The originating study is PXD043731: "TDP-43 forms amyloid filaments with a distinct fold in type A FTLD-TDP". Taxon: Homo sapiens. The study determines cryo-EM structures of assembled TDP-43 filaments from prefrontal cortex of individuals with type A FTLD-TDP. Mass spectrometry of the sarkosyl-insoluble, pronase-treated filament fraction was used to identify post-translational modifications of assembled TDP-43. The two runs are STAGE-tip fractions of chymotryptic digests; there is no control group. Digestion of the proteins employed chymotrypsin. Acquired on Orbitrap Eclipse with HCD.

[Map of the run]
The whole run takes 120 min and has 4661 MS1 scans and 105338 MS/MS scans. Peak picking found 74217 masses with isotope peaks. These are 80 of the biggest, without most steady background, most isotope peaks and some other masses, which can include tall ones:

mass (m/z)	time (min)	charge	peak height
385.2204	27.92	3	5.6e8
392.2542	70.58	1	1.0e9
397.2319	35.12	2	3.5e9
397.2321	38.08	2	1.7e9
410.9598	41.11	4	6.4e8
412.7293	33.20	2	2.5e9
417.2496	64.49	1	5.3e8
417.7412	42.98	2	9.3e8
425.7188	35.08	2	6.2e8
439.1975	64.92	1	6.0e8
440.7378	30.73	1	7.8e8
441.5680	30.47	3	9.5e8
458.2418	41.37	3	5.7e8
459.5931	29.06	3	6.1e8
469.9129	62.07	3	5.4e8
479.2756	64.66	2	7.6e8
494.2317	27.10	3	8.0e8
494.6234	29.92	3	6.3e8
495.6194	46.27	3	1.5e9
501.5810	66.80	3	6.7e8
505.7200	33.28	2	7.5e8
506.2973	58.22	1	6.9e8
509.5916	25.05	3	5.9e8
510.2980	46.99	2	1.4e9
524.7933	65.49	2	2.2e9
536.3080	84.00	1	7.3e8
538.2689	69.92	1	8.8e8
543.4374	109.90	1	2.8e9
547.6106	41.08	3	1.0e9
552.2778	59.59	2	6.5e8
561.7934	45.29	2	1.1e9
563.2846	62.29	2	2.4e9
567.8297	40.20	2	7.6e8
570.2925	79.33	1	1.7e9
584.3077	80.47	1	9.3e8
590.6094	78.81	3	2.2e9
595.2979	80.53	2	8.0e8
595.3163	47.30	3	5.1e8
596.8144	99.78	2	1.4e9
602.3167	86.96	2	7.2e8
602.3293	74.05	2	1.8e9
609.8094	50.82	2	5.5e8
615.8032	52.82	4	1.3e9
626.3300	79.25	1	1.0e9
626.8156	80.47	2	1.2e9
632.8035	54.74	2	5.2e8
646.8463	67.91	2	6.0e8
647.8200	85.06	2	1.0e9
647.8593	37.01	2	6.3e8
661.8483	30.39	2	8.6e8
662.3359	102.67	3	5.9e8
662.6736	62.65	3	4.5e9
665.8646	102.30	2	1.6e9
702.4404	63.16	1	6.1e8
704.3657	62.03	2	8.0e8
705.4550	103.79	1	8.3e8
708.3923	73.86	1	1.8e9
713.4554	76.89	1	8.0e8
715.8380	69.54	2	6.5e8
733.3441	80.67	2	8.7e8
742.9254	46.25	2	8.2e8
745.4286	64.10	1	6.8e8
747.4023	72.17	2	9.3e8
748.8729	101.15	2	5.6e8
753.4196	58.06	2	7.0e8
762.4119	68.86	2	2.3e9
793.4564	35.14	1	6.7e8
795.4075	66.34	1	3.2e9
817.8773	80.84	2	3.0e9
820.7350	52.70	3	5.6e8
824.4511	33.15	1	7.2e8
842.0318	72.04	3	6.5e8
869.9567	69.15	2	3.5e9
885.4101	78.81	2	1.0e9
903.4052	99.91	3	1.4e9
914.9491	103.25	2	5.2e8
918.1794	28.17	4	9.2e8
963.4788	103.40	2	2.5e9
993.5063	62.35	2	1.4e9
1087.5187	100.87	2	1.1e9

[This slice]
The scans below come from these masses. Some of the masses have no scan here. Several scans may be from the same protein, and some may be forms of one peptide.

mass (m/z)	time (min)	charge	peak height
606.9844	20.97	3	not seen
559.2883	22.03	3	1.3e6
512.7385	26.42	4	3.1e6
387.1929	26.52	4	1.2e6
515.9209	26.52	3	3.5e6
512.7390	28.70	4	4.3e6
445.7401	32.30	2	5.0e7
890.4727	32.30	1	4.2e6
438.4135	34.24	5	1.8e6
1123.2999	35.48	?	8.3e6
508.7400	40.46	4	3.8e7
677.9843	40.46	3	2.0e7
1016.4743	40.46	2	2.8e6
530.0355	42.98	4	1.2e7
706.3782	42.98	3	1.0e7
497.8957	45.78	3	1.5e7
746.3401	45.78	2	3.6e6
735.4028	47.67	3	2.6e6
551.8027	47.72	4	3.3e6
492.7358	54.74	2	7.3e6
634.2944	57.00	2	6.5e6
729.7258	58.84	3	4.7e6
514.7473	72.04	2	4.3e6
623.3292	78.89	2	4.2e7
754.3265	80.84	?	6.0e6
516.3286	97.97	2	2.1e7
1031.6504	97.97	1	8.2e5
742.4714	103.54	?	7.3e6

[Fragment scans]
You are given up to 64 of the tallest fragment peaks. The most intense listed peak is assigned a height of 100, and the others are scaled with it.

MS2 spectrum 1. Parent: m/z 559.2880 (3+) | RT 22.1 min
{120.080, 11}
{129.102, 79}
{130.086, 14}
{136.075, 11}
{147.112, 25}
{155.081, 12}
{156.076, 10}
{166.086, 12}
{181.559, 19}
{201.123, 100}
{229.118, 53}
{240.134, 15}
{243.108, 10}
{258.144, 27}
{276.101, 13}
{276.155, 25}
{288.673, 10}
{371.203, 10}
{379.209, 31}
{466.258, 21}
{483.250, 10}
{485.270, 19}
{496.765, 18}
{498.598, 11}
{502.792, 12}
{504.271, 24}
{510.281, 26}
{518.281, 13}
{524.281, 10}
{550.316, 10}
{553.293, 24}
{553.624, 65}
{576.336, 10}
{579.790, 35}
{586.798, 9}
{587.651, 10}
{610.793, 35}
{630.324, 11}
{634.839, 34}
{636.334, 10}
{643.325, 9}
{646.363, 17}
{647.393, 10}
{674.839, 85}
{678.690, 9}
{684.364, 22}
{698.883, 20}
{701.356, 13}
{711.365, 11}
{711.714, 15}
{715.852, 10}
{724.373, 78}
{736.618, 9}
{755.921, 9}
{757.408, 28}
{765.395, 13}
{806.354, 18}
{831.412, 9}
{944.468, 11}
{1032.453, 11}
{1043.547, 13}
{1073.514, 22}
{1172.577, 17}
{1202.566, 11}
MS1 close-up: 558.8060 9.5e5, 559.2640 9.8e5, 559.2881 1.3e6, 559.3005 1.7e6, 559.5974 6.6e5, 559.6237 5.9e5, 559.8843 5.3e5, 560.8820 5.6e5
Matched peaks: 147.112 (y1 +K), 276.155 (y2 +E), 518.281 (y4 +LE), 610.793 (y10^2+), 674.839 (y11^2+ +K), 724.373 (y12^2+ +V), 483.250 (y12^3+), 229.118 (b2 +DL), 1043.547 (b9), 579.790 (b10^2+ +D), 636.334 (b11^2+ +L), 129.102 (y1-H2O), 130.086 (y1-NH3), 258.144 (y2-H2O), 1073.514 (y9-H2O), 1202.566 (y10-H2O), 715.852 (y12-NH3^2+), 201.123 (a2)
Potential peptides:
1. DLVKERSSQDLEEK, probability 99%

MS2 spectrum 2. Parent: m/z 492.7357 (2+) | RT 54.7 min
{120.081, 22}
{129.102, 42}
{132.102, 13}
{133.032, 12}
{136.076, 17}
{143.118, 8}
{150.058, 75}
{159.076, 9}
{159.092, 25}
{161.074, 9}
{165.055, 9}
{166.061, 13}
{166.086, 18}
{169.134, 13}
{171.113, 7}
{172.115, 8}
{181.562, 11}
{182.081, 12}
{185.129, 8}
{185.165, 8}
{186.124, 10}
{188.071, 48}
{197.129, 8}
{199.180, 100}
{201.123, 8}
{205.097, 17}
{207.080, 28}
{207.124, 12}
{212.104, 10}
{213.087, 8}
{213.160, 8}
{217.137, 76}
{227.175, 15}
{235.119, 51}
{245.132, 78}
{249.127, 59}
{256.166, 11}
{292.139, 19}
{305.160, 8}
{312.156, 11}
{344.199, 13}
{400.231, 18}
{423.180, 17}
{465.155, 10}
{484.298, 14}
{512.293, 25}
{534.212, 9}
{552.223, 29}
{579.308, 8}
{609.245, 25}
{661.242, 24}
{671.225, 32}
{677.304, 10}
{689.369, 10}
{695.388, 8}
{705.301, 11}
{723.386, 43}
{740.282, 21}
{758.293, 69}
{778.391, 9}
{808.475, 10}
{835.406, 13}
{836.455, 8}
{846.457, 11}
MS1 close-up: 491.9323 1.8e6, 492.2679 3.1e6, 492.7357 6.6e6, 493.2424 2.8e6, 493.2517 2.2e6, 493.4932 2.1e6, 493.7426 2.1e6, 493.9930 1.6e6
Matched peaks: 150.058 (y1 +M), 207.080 (y2 +G), 661.242 (y6), 758.293 (y7 +P), 227.175 (b2 +LL), 778.391 (b7), 835.406 (b8 +G), 740.282 (y7-H2O), 199.180 (a2), 292.139 (internal PHG), 423.180 (internal PHGM), 552.223 (internal PHGME), 609.245 (internal PHGMEG)
Potential peptides:
1. LLPHGMEGM, probability 98%

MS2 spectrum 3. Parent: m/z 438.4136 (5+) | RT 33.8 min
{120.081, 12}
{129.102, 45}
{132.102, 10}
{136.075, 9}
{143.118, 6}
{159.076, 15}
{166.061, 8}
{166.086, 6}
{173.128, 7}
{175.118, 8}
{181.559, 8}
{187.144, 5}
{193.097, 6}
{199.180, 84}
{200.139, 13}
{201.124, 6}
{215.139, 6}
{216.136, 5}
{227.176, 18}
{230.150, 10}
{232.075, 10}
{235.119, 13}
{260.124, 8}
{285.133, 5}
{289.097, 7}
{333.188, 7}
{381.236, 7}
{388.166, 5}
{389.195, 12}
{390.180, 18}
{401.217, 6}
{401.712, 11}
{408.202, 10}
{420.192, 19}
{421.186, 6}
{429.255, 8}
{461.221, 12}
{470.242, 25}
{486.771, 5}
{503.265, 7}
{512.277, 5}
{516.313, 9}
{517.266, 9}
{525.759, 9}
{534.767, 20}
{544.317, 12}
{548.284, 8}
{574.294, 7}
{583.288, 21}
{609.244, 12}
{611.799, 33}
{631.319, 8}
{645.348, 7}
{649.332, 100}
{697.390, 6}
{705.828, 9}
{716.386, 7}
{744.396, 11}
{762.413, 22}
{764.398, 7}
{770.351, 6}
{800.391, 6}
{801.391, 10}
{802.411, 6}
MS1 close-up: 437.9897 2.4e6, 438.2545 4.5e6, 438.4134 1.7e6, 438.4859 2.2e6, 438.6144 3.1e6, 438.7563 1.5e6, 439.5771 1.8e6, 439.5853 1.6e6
Matched peaks: 175.118 (y1 +R), 401.217 (y3 +PE), 802.411 (y7), 401.712 (y7^2+), 470.242 (y8^2+ +H), 534.767 (y9^2+ +E), 583.288 (y10^2+ +P), 389.195 (y10^3+), 611.799 (y11^2+ +G), 408.202 (y11^3+), 705.828 (y13^2+ +GM), 770.351 (y14^2+ +E), 227.176 (b2 +LL), 525.759 (y9-H2O^2+), 199.180 (a2), 421.186 (internal GPEH), 609.244 (internal PHGMEG)
Potential peptides:
1. LLPHGMEGMGPEHSSARPER, probability 99%

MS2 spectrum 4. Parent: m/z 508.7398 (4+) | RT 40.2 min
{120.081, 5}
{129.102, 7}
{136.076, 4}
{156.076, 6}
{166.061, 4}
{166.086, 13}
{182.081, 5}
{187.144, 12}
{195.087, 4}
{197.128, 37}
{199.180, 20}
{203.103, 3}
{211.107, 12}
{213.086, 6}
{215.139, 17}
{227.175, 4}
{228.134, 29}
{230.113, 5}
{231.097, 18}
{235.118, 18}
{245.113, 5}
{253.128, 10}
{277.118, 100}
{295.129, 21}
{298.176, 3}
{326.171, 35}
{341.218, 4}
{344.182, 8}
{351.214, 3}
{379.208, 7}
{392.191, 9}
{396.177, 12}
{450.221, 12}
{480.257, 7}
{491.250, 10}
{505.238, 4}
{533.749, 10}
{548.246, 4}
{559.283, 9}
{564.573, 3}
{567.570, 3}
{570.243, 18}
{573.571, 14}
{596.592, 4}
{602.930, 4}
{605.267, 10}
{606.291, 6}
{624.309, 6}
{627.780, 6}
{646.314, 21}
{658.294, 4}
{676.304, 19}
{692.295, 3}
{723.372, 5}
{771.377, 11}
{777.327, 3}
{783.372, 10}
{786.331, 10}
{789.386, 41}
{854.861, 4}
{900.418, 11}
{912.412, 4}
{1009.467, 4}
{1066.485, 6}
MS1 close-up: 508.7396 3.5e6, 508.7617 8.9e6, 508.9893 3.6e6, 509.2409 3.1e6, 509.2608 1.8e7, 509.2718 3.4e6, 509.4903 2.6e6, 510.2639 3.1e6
Relative to scan 3, the neutral mass is about 156.10 Da lighter. The peaks in common include scan 3's b2. Shifted by that mass, divided by the ion's charge: that scan's y3 to 245.113 (y2 here), y7 to 646.314 (y6 here), y8^2+ to 392.191 (y7^2+ here), y10^2+ to 505.238 (y9^2+ here), y11^2+ to 533.749 (y10^2+ here).
Matched peaks: 245.113 (y2 +PE), 559.283 (y5 +SAR), 646.314 (y6 +S), 783.372 (y7 +H), 392.191 (y7^2+), 912.412 (y8 +E), 1009.467 (y9 +P), 505.238 (y9^2+), 1066.485 (y10 +G), 533.749 (y10^2+), 627.780 (y12^2+ +GM), 692.295 (y13^2+ +E), 786.331 (y15^2+ +GM), 854.861 (y16^2+ +H), 570.243 (y16^3+), 227.175 (b2 +LL), 777.327 (y15-H2O^2+), 199.180 (a2)
Potential peptides:
1. LLPHGMEGMGPEHSSARPE, probability 99%

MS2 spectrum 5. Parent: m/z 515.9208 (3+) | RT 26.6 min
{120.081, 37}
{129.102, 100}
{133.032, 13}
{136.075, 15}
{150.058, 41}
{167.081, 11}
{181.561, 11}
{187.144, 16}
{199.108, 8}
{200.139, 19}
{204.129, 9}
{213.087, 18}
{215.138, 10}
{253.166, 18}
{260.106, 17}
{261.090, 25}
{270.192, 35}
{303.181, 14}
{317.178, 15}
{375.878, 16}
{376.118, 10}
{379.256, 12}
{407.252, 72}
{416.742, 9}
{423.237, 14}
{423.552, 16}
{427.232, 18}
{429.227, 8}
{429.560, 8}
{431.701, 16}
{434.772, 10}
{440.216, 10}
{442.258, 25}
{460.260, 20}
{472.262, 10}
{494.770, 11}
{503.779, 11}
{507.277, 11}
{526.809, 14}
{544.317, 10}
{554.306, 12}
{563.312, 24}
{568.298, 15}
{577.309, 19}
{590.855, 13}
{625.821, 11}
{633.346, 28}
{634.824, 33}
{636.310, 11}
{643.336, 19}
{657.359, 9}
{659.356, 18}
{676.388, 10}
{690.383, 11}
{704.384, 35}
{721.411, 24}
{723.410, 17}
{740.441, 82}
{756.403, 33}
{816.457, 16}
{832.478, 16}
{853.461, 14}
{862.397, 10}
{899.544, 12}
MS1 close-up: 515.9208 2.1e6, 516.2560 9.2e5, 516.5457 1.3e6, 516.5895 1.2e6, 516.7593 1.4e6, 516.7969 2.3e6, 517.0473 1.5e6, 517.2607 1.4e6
Matched peaks: 150.058 (y1 +M), 270.192 (b2 +LR), 407.252 (b3 +H), 204.129 (b3^2+), 633.346 (b5 +PE), 317.178 (b5^2+), 704.384 (b6 +A), 832.478 (b7 +K), 416.742 (b7^2+), 460.260 (b8^2+ +S), 503.779 (b9^2+ +S), 577.309 (b10^2+ +F), 634.824 (b11^2+ +D), 260.106 (y2-H2O), 261.090 (y2-NH3), 376.118 (y3-NH3), 253.166 (b2-NH3), 494.770 (b9-H2O^2+), 625.821 (b11-H2O^2+), 379.256 (a3), 676.388 (a6), 120.081 (Imm-F)
Potential peptides:
1. LRHPEAKSSFDQM, probability 99%

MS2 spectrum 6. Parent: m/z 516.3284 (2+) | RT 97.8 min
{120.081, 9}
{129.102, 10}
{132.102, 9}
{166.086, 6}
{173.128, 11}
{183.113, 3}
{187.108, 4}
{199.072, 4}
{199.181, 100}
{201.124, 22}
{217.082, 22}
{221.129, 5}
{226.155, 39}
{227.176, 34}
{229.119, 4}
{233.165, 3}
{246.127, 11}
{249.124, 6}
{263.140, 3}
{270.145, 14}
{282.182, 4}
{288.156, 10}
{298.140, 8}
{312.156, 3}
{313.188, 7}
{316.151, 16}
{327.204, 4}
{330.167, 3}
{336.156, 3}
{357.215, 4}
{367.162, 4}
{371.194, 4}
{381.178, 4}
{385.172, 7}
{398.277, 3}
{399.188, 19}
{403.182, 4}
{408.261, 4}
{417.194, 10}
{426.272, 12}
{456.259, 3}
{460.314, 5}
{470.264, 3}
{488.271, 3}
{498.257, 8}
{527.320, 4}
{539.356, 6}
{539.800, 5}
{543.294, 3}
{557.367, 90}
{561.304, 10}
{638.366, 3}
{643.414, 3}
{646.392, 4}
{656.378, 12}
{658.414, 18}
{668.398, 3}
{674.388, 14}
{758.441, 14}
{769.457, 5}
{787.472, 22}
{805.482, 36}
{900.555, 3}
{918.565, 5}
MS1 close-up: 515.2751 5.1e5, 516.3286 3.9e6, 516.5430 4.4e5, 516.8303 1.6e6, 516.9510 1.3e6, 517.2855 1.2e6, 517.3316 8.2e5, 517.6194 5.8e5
Matched peaks: 132.102 (y1 +L), 460.314 (y4 +KSL), 557.367 (y5 +P), 658.414 (y6 +T), 805.482 (y7 +F), 918.565 (y8 +I), 227.176 (b2 +II), 787.472 (b7), 900.555 (b8 +L), 539.356 (y5-H2O), 769.457 (b7-H2O), 199.181 (a2), 173.128 (internal SL-CO), 183.113 (internal SL-H2O), 201.124 (internal SL), 221.129 (internal FT-CO), 226.155 (internal PK), 249.124 (internal FT), 313.188 (internal PKS), 327.204 (internal TPK), 426.272 (internal PKSL), 120.081 (Imm-F)
Potential peptides:
1. IIFTPKSLL, probability 99%

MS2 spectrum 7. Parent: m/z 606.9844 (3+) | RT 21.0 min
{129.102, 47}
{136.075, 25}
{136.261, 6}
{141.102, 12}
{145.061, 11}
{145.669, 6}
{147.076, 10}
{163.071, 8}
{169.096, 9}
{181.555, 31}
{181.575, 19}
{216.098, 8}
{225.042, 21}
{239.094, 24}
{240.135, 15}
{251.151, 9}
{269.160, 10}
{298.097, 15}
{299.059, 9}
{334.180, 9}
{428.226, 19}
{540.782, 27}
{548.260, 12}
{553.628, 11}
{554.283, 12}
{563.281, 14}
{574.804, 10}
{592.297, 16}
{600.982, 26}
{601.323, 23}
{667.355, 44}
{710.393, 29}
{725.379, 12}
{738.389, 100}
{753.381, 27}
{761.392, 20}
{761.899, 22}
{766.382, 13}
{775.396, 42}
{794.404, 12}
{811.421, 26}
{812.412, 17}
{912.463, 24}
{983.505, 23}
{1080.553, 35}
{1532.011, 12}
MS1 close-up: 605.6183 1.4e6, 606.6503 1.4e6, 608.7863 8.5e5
Matched peaks: 269.160 (y2 +HL), 811.421 (y7), 912.463 (y8 +T), 983.505 (y9 +A), 1080.553 (y10 +P), 540.782 (y10^2+), 753.381 (y15^2+), 428.226 (b4), 667.355 (b7 +PAA), 334.180 (b7^2+), 738.389 (b8 +A), 775.396 (b16^2+), 251.151 (y2-H2O), 794.404 (y7-NH3), 766.382 (b16-H2O^2+), 129.102 (a2), 710.393 (a8), 600.982 (p-NH3^3+), 141.102 (internal PA-CO), 169.096 (internal PA), 216.098 (internal NT), 240.135 (internal PAA)
Potential peptides:
1. VGRDPAAAPATGNRNTHL as its M+1 isotope, probability 90%

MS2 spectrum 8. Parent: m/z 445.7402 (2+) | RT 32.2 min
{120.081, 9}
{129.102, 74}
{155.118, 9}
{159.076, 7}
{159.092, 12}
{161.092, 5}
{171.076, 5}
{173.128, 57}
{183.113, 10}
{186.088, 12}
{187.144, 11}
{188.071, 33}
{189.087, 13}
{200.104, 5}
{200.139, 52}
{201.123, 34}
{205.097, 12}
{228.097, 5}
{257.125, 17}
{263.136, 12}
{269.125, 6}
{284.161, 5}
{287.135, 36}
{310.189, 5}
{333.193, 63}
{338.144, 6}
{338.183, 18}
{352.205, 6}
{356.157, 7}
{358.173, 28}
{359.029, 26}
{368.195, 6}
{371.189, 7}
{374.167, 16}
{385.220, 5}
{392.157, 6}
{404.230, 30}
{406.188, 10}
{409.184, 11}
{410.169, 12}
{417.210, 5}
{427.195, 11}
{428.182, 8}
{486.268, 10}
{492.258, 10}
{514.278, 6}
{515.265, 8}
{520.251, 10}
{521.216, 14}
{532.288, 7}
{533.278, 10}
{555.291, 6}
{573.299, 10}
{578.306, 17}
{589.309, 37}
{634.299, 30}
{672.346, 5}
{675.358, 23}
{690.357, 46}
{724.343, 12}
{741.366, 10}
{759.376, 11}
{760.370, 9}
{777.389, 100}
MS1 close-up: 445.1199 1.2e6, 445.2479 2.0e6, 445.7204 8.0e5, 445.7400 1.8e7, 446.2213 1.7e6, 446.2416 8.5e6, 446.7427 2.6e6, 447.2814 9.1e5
Matched peaks: 205.097 (y1 +W), 333.193 (y2 +K), 404.230 (y3 +A), 532.288 (y4 +Q), 589.309 (y5 +G), 690.357 (y6 +T), 777.389 (y7 +S), 201.123 (b2 +IS), 514.278 (y4-H2O), 515.265 (y4-NH3), 672.346 (y6-H2O), 759.376 (y7-H2O), 760.370 (y7-NH3), 183.113 (b2-H2O), 284.161 (b3-H2O), 173.128 (a2), 257.125 (internal GQA), 269.125 (internal TGQ-H2O), 287.135 (internal TGQ), 358.173 (internal TGQA), 374.167 (internal STGQ), 385.220 (internal GQAK), 159.092 (Imm-W)
Potential peptides:
1. ISTGQAKW, probability 99%

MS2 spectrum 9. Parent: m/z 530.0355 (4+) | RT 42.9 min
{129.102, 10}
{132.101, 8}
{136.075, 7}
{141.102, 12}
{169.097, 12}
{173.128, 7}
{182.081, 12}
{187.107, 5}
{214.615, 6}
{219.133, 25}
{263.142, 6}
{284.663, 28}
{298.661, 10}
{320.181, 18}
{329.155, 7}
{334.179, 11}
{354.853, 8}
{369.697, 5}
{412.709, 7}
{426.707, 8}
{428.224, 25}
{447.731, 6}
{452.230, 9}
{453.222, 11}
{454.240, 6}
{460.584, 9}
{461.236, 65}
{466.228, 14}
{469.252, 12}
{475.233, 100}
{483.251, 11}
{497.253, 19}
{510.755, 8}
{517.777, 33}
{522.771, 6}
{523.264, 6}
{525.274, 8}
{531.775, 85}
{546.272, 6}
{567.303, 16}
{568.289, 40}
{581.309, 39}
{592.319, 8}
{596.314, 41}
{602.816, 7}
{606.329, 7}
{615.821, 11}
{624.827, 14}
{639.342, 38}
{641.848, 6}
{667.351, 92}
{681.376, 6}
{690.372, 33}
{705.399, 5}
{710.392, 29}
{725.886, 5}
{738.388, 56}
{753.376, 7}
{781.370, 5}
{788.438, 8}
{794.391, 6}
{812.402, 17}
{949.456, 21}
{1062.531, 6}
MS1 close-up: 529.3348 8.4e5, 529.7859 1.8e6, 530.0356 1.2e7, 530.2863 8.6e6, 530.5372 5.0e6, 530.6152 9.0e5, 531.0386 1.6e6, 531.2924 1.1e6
Matched peaks: 132.101 (y1 +L), 219.133 (y2 +S), 606.329 (y11^2+), 641.848 (y12^2+ +A), 690.372 (y13^2+ +P), 460.584 (y13^3+), 725.886 (y14^2+ +A), 428.224 (b4), 214.615 (b4^2+), 525.274 (b5 +P), 263.142 (b5^2+), 596.314 (b6 +A), 298.661 (b6^2+), 667.351 (b7 +A), 334.179 (b7^2+), 738.388 (b8 +A), 369.697 (b8^2+), 129.102 (a2), 710.392 (a8), 329.155 (internal GRD)
Potential peptides:
1. VGRDPAAAPATGNRNTHLVSL, probability 90%

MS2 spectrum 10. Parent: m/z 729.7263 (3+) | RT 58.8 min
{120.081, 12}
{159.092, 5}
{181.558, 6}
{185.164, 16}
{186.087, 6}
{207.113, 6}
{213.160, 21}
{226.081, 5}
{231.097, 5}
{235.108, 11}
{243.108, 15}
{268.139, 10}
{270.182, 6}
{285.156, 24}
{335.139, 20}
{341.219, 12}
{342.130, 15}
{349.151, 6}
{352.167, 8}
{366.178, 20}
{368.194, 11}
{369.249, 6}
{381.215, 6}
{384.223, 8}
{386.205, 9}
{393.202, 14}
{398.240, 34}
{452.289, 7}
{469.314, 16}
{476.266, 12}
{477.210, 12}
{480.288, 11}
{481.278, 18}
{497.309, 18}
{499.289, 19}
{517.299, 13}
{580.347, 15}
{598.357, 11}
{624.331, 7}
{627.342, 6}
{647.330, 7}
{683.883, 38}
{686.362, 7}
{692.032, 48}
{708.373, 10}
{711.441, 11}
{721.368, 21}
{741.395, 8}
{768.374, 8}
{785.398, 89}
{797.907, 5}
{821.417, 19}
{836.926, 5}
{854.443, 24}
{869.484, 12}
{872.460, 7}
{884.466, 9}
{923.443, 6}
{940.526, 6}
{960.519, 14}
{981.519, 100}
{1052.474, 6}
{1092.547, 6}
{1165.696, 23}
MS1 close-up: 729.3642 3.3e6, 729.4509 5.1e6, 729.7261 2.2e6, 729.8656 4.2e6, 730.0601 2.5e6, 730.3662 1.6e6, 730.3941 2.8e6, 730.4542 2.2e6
Matched peaks: 869.484 (y7), 940.526 (y8 +A), 683.883 (y13^2+), 741.395 (y14^2+ +D), 854.443 (y16^2+ +PE), 960.519 (y18^2+ +VI), 268.139 (b2 +(pyro)-QR), 821.417 (b7), 624.331 (b12^2+), 708.373 (b14^2+ +AP), 836.926 (b16^2+ +EQ)
Potential peptides:
1. (pyro)-QRVIPEDGAAARAPEQVQRL, probability 90%

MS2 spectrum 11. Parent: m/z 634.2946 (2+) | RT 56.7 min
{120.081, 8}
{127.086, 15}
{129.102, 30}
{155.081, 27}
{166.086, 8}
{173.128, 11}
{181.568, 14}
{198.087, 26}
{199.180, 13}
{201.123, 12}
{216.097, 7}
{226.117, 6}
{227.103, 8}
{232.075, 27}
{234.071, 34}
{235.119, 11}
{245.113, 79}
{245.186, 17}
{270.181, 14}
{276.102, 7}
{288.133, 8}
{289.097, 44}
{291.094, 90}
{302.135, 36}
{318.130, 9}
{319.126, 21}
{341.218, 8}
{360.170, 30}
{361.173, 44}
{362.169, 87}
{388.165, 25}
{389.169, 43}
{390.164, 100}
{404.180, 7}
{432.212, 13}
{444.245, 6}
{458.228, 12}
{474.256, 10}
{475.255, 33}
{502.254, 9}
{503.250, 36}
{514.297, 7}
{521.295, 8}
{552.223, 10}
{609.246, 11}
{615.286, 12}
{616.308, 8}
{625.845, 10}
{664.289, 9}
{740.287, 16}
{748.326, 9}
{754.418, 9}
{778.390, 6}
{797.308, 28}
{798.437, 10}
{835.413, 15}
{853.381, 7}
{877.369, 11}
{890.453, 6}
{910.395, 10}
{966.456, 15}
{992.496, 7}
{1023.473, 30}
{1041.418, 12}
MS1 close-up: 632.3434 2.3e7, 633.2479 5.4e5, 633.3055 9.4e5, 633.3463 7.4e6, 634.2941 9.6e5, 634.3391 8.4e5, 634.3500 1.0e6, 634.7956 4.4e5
Relative to scan 2, the neutral mass is about 283.12 Da heavier. Shared peaks include that scan's b7 and b8. Moved by the same mass: scan 2's y7 to 1041.418 (y10 here).
Matched peaks: 245.113 (y2 +PE), 302.135 (y3 +G), 1041.418 (y10), 778.390 (b7), 835.413 (b8 +G), 966.456 (b9 +M), 1023.473 (b10 +G), 227.103 (y2-H2O), 199.180 (a2)
Potential peptides:
1. LLPHGMEGMGPE, probability 90%

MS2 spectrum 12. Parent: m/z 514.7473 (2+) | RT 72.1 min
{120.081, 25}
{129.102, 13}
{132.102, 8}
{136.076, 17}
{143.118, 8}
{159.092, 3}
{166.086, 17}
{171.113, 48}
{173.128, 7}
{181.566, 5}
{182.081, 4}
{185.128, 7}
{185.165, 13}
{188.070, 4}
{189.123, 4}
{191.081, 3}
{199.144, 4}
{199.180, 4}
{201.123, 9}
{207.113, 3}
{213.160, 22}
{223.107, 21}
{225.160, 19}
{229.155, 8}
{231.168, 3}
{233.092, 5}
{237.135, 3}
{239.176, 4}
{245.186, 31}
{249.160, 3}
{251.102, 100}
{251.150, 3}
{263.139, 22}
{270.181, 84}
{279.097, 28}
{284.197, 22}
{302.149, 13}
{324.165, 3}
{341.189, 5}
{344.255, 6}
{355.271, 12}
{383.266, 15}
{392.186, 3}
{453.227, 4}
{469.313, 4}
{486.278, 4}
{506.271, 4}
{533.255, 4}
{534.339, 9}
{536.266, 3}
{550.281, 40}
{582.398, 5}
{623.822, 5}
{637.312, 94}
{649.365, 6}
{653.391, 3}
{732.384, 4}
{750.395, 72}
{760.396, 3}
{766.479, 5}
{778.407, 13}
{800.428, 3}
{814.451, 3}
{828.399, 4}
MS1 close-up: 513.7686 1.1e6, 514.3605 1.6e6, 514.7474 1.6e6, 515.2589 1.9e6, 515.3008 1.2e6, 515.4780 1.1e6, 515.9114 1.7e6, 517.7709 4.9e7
Matched peaks: 453.227 (y3 +RFM), 550.281 (y4 +P), 637.312 (y5 +S), 750.395 (y6 +I), 279.097 (b2 +DY), 392.186 (b3 +I), 533.255 (y4-NH3), 732.384 (y6-H2O), 251.102 (a2), 173.128 (internal IS-CO), 201.123 (internal IS), 120.081 (Imm-F), 136.076 (Imm-Y)
Potential peptides:
1. DYISPRFM, probability 99%

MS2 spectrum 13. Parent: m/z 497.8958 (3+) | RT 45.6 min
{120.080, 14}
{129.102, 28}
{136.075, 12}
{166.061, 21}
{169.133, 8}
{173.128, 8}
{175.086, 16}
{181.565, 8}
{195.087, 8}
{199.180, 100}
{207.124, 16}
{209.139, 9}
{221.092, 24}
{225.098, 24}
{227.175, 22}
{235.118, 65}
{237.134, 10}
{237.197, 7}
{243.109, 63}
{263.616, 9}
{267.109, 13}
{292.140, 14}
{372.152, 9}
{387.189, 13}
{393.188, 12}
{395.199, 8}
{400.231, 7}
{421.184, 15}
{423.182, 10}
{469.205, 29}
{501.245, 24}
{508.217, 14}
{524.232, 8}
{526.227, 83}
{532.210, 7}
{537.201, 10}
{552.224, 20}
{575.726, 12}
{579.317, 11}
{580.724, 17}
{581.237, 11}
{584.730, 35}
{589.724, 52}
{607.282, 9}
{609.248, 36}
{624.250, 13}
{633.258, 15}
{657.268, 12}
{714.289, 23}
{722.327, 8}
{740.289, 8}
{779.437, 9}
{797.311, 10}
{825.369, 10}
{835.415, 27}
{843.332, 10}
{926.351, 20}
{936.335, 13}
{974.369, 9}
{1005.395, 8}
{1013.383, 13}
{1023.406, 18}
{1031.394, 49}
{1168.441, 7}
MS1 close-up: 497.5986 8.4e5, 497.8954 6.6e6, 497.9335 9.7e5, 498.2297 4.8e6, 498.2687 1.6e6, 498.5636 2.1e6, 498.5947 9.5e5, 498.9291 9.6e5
Against scan 11, this peptide measures about 224.09 Da heavier. Shared peaks include scan 11's b8. Moved by the same mass: scan 11's y2 to 469.205 (y4 here), y3 to 526.227 (y5 here).
Matched peaks: 243.109 (y2 +HS), 372.152 (y3 +E), 469.205 (y4 +P), 526.227 (y5 +G), 263.616 (y5^2+), 657.268 (y6 +M), 714.289 (y7 +G), 843.332 (y8 +E), 974.369 (y9 +M), 1031.394 (y10 +G), 584.730 (y11^2+ +H), 633.258 (y12^2+ +P), 227.175 (b2 +LL), 835.415 (b8), 225.098 (y2-H2O), 508.217 (y5-H2O), 1013.383 (y10-H2O), 575.726 (y11-H2O^2+), 624.250 (y12-H2O^2+), 199.180 (a2), 195.087 (internal HG), 207.124 (internal PH-CO), 235.118 (internal PH), 267.109 (internal EH), 292.140 (internal PHG), 421.184 (internal GPEH), 423.182 (internal PHGM), 552.224 (internal PHGME), 609.248 (internal PHGMEG)
Potential peptides:
1. LLPHGMEGMGPEHS, probability 99%

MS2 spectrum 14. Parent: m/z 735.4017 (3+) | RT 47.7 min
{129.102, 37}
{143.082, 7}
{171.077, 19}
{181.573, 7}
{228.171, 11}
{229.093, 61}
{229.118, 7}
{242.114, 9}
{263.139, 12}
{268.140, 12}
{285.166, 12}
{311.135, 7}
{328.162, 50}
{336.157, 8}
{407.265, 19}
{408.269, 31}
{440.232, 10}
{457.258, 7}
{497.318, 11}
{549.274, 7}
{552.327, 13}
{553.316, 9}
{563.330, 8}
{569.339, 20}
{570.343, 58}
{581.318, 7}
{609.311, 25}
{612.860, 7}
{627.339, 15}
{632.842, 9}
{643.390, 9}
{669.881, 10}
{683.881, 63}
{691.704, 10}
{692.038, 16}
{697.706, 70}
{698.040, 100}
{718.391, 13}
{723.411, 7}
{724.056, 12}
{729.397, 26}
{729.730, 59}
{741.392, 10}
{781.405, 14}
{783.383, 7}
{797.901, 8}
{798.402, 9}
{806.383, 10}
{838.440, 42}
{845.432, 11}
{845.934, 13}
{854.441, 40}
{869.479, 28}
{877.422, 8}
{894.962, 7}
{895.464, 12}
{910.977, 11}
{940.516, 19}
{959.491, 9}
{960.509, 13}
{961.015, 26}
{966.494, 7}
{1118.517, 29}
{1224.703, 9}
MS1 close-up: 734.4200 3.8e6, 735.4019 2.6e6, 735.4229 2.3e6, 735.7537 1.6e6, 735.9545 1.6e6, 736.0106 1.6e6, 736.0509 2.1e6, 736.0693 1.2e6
Compared with scan 10, this peptide measures about 17.03 Da heavier. Recurring here: that scan's y7, y8, y13^2+, y14^2+, y16^2+ and y18^2+. Moved by the same mass, divided by the ion's charge: that scan's b2 to 285.166, b7 to 838.440, b12^2+ to 632.842, b16^2+ to 845.432.
Matched peaks: 643.390 (y5), 869.479 (y7 +PE), 940.516 (y8 +A), 683.881 (y13^2+), 741.392 (y14^2+ +D), 854.441 (y16^2+ +PE), 910.977 (y17^2+ +I), 960.509 (y18^2+ +V), 285.166 (b2 +QR), 497.318 (b4 +VI), 723.411 (b6 +PE), 838.440 (b7 +D), 895.464 (b8 +G), 966.494 (b9 +A), 632.842 (b12^2+ +AAR), 781.405 (b15^2+ +APE), 845.432 (b16^2+ +Q), 894.962 (b17^2+ +V), 845.934 (y16-NH3^2+), 268.140 (b2-NH3), 729.397 (p-H2O^3+), 729.730 (p-NH3^3+), 961.015 (y18^2+ isotope)
Potential peptides:
1. QRVIPEDGAAARAPEQVQRL, probability 99%

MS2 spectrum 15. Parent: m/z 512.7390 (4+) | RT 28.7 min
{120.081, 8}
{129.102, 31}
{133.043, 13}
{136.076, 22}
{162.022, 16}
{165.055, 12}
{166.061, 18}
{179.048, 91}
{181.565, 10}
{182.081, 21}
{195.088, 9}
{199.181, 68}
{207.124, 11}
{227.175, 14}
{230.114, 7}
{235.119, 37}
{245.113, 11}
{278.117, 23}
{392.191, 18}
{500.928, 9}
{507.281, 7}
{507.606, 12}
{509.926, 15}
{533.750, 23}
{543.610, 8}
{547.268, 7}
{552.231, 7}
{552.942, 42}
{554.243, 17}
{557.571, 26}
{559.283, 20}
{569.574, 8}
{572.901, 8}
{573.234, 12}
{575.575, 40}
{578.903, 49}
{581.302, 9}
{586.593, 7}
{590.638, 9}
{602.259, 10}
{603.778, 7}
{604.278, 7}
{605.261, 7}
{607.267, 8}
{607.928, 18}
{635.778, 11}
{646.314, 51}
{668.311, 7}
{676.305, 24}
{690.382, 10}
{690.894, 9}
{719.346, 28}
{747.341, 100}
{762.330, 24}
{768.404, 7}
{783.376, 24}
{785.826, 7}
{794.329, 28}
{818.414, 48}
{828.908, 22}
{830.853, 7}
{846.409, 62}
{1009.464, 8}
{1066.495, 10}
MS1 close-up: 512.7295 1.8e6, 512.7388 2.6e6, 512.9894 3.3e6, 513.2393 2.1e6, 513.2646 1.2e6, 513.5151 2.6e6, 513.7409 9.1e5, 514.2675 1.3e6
Against scan 4, this peptide measures about 16.00 Da heavier. The peaks in common include that scan's y2, y5, y6, y7, y7^2+, y9, y10 and y10^2+. Moved by the same mass, divided by the ion's charge: scan 4's y12^2+ to 635.778, y15^2+ to 794.329, y16^3+ to 575.575.
Matched peaks: 245.113 (y2 +PE), 559.283 (y5 +SAR), 646.314 (y6 +S), 783.376 (y7 +H), 392.191 (y7^2+), 1009.464 (y9 +PE), 1066.495 (y10 +G), 533.750 (y10^2+), 607.267 (y11^2+ +M(ox)), 635.778 (y12^2+ +G), 794.329 (y15^2+ +GME), 575.575 (y16^3+ +H), 607.928 (y17^3+ +P), 227.175 (b2 +LL), 603.778 (y12-CH4SO^2+), 762.330 (y15-CH4SO^2+), 199.181 (a2), 604.278 (y12-CH4SO^2+ isotope)
Potential peptides:
1. LLPHGMEGM(ox)GPEHSSARPE, probability 98%

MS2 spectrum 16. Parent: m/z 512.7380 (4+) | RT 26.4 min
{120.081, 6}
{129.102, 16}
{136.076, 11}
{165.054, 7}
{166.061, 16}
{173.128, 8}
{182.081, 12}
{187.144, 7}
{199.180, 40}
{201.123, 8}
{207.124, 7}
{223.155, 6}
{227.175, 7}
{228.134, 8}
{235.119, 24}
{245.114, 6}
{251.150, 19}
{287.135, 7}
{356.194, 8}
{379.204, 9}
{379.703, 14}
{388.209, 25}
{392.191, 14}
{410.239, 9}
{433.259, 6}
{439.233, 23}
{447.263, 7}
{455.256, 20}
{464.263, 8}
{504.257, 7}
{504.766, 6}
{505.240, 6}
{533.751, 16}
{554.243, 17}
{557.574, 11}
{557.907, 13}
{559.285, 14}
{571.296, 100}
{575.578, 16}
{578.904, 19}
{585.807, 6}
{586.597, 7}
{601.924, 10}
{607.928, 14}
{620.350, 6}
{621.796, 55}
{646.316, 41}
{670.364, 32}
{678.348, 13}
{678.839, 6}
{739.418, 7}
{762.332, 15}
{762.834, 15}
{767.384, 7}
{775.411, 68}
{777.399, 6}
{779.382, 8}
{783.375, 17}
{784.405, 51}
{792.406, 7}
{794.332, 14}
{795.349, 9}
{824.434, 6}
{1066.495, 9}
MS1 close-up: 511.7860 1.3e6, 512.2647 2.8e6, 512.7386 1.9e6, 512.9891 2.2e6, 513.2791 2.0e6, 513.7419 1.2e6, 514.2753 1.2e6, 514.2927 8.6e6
The same precursor as scan 15, but 2 min earlier. Shared peaks include scan 15's y6, y7, y7^2+, y10, y10^2+, y15^2+, y16^3+ and y17^3+.
Matched peaks: 245.114 (y2 +PE), 559.285 (y5 +SAR), 646.316 (y6 +S), 783.375 (y7 +H), 392.191 (y7^2+), 505.240 (y9^2+ +PE), 1066.495 (y10 +G), 533.751 (y10^2+), 794.332 (y15^2+), 575.578 (y16^3+ +H), 607.928 (y17^3+ +P), 227.175 (b2 +LL), 762.332 (y15-CH4SO^2+), 199.180 (a2), 762.834 (y15-CH4SO^2+ isotope)
Potential peptides:
1. LLPHGMEGM(ox)GPEHSSARPE, probability 55%
2. LLPHGM(ox)EGMGPEHSSARPE, probability 40%
The peaks do not settle the modification site.

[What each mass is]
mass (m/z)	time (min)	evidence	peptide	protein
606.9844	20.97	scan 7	VGRDPAAAPATGNRNTHL as its M+1 isotope	OGDHL
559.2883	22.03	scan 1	DLVKERSSQDLEEK	OGDHL
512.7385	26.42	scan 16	LLPHGMEGM(ox)GPEHSSARPE (site uncertain)	OGDHL (or a close relative)
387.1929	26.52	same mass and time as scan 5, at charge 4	LRHPEAKSSFDQM	OGDHL
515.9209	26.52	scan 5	LRHPEAKSSFDQM	OGDHL
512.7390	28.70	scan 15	LLPHGMEGM(ox)GPEHSSARPE	OGDHL (or a close relative)
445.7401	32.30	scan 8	ISTGQAKW	OGDHL
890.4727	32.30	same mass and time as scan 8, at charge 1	ISTGQAKW	OGDHL
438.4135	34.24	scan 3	LLPHGMEGMGPEHSSARPER	OGDHL (or a close relative)
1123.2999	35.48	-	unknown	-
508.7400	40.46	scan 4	LLPHGMEGMGPEHSSARPE	OGDHL (or a close relative)
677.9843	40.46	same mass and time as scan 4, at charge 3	LLPHGMEGMGPEHSSARPE	OGDHL (or a close relative)
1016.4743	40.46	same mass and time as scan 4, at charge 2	LLPHGMEGMGPEHSSARPE	OGDHL (or a close relative)
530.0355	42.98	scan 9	VGRDPAAAPATGNRNTHLVSL	OGDHL
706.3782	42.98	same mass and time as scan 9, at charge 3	VGRDPAAAPATGNRNTHLVSL	OGDHL
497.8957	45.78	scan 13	LLPHGMEGMGPEHS	OGDHL (or a close relative)
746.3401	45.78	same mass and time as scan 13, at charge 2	LLPHGMEGMGPEHS	OGDHL (or a close relative)
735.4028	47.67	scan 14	QRVIPEDGAAARAPEQVQRL	OGDHL
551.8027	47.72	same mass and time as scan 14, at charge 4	QRVIPEDGAAARAPEQVQRL	OGDHL
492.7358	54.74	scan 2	LLPHGMEGM	OGDHL (or a close relative)
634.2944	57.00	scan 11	LLPHGMEGMGPE	OGDHL (or a close relative)
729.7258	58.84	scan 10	(pyro)-QRVIPEDGAAARAPEQVQRL	OGDHL
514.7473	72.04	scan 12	DYISPRFM	OGDHL
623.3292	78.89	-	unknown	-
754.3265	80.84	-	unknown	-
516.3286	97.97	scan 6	IIFTPKSLL	OGDHL (or a close relative)
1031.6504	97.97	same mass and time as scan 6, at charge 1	IIFTPKSLL	OGDHL (or a close relative)
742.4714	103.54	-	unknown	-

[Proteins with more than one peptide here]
- Scans 1, 2, 3, 4, 5, 6, 7, 8, 9, 10, 11, 12, 13, 14, 15 and 16: 13 peptides of 2-oxoglutarate dehydrogenase-like, mitochondrial (OGDHL, Q9ULD0). These scans cover residues 749-756, 765-784, 841-861, 868-887, 897-910, 953-960 and 972-992 of its 1010 residues. 6 of the peptides could also come from a close relative.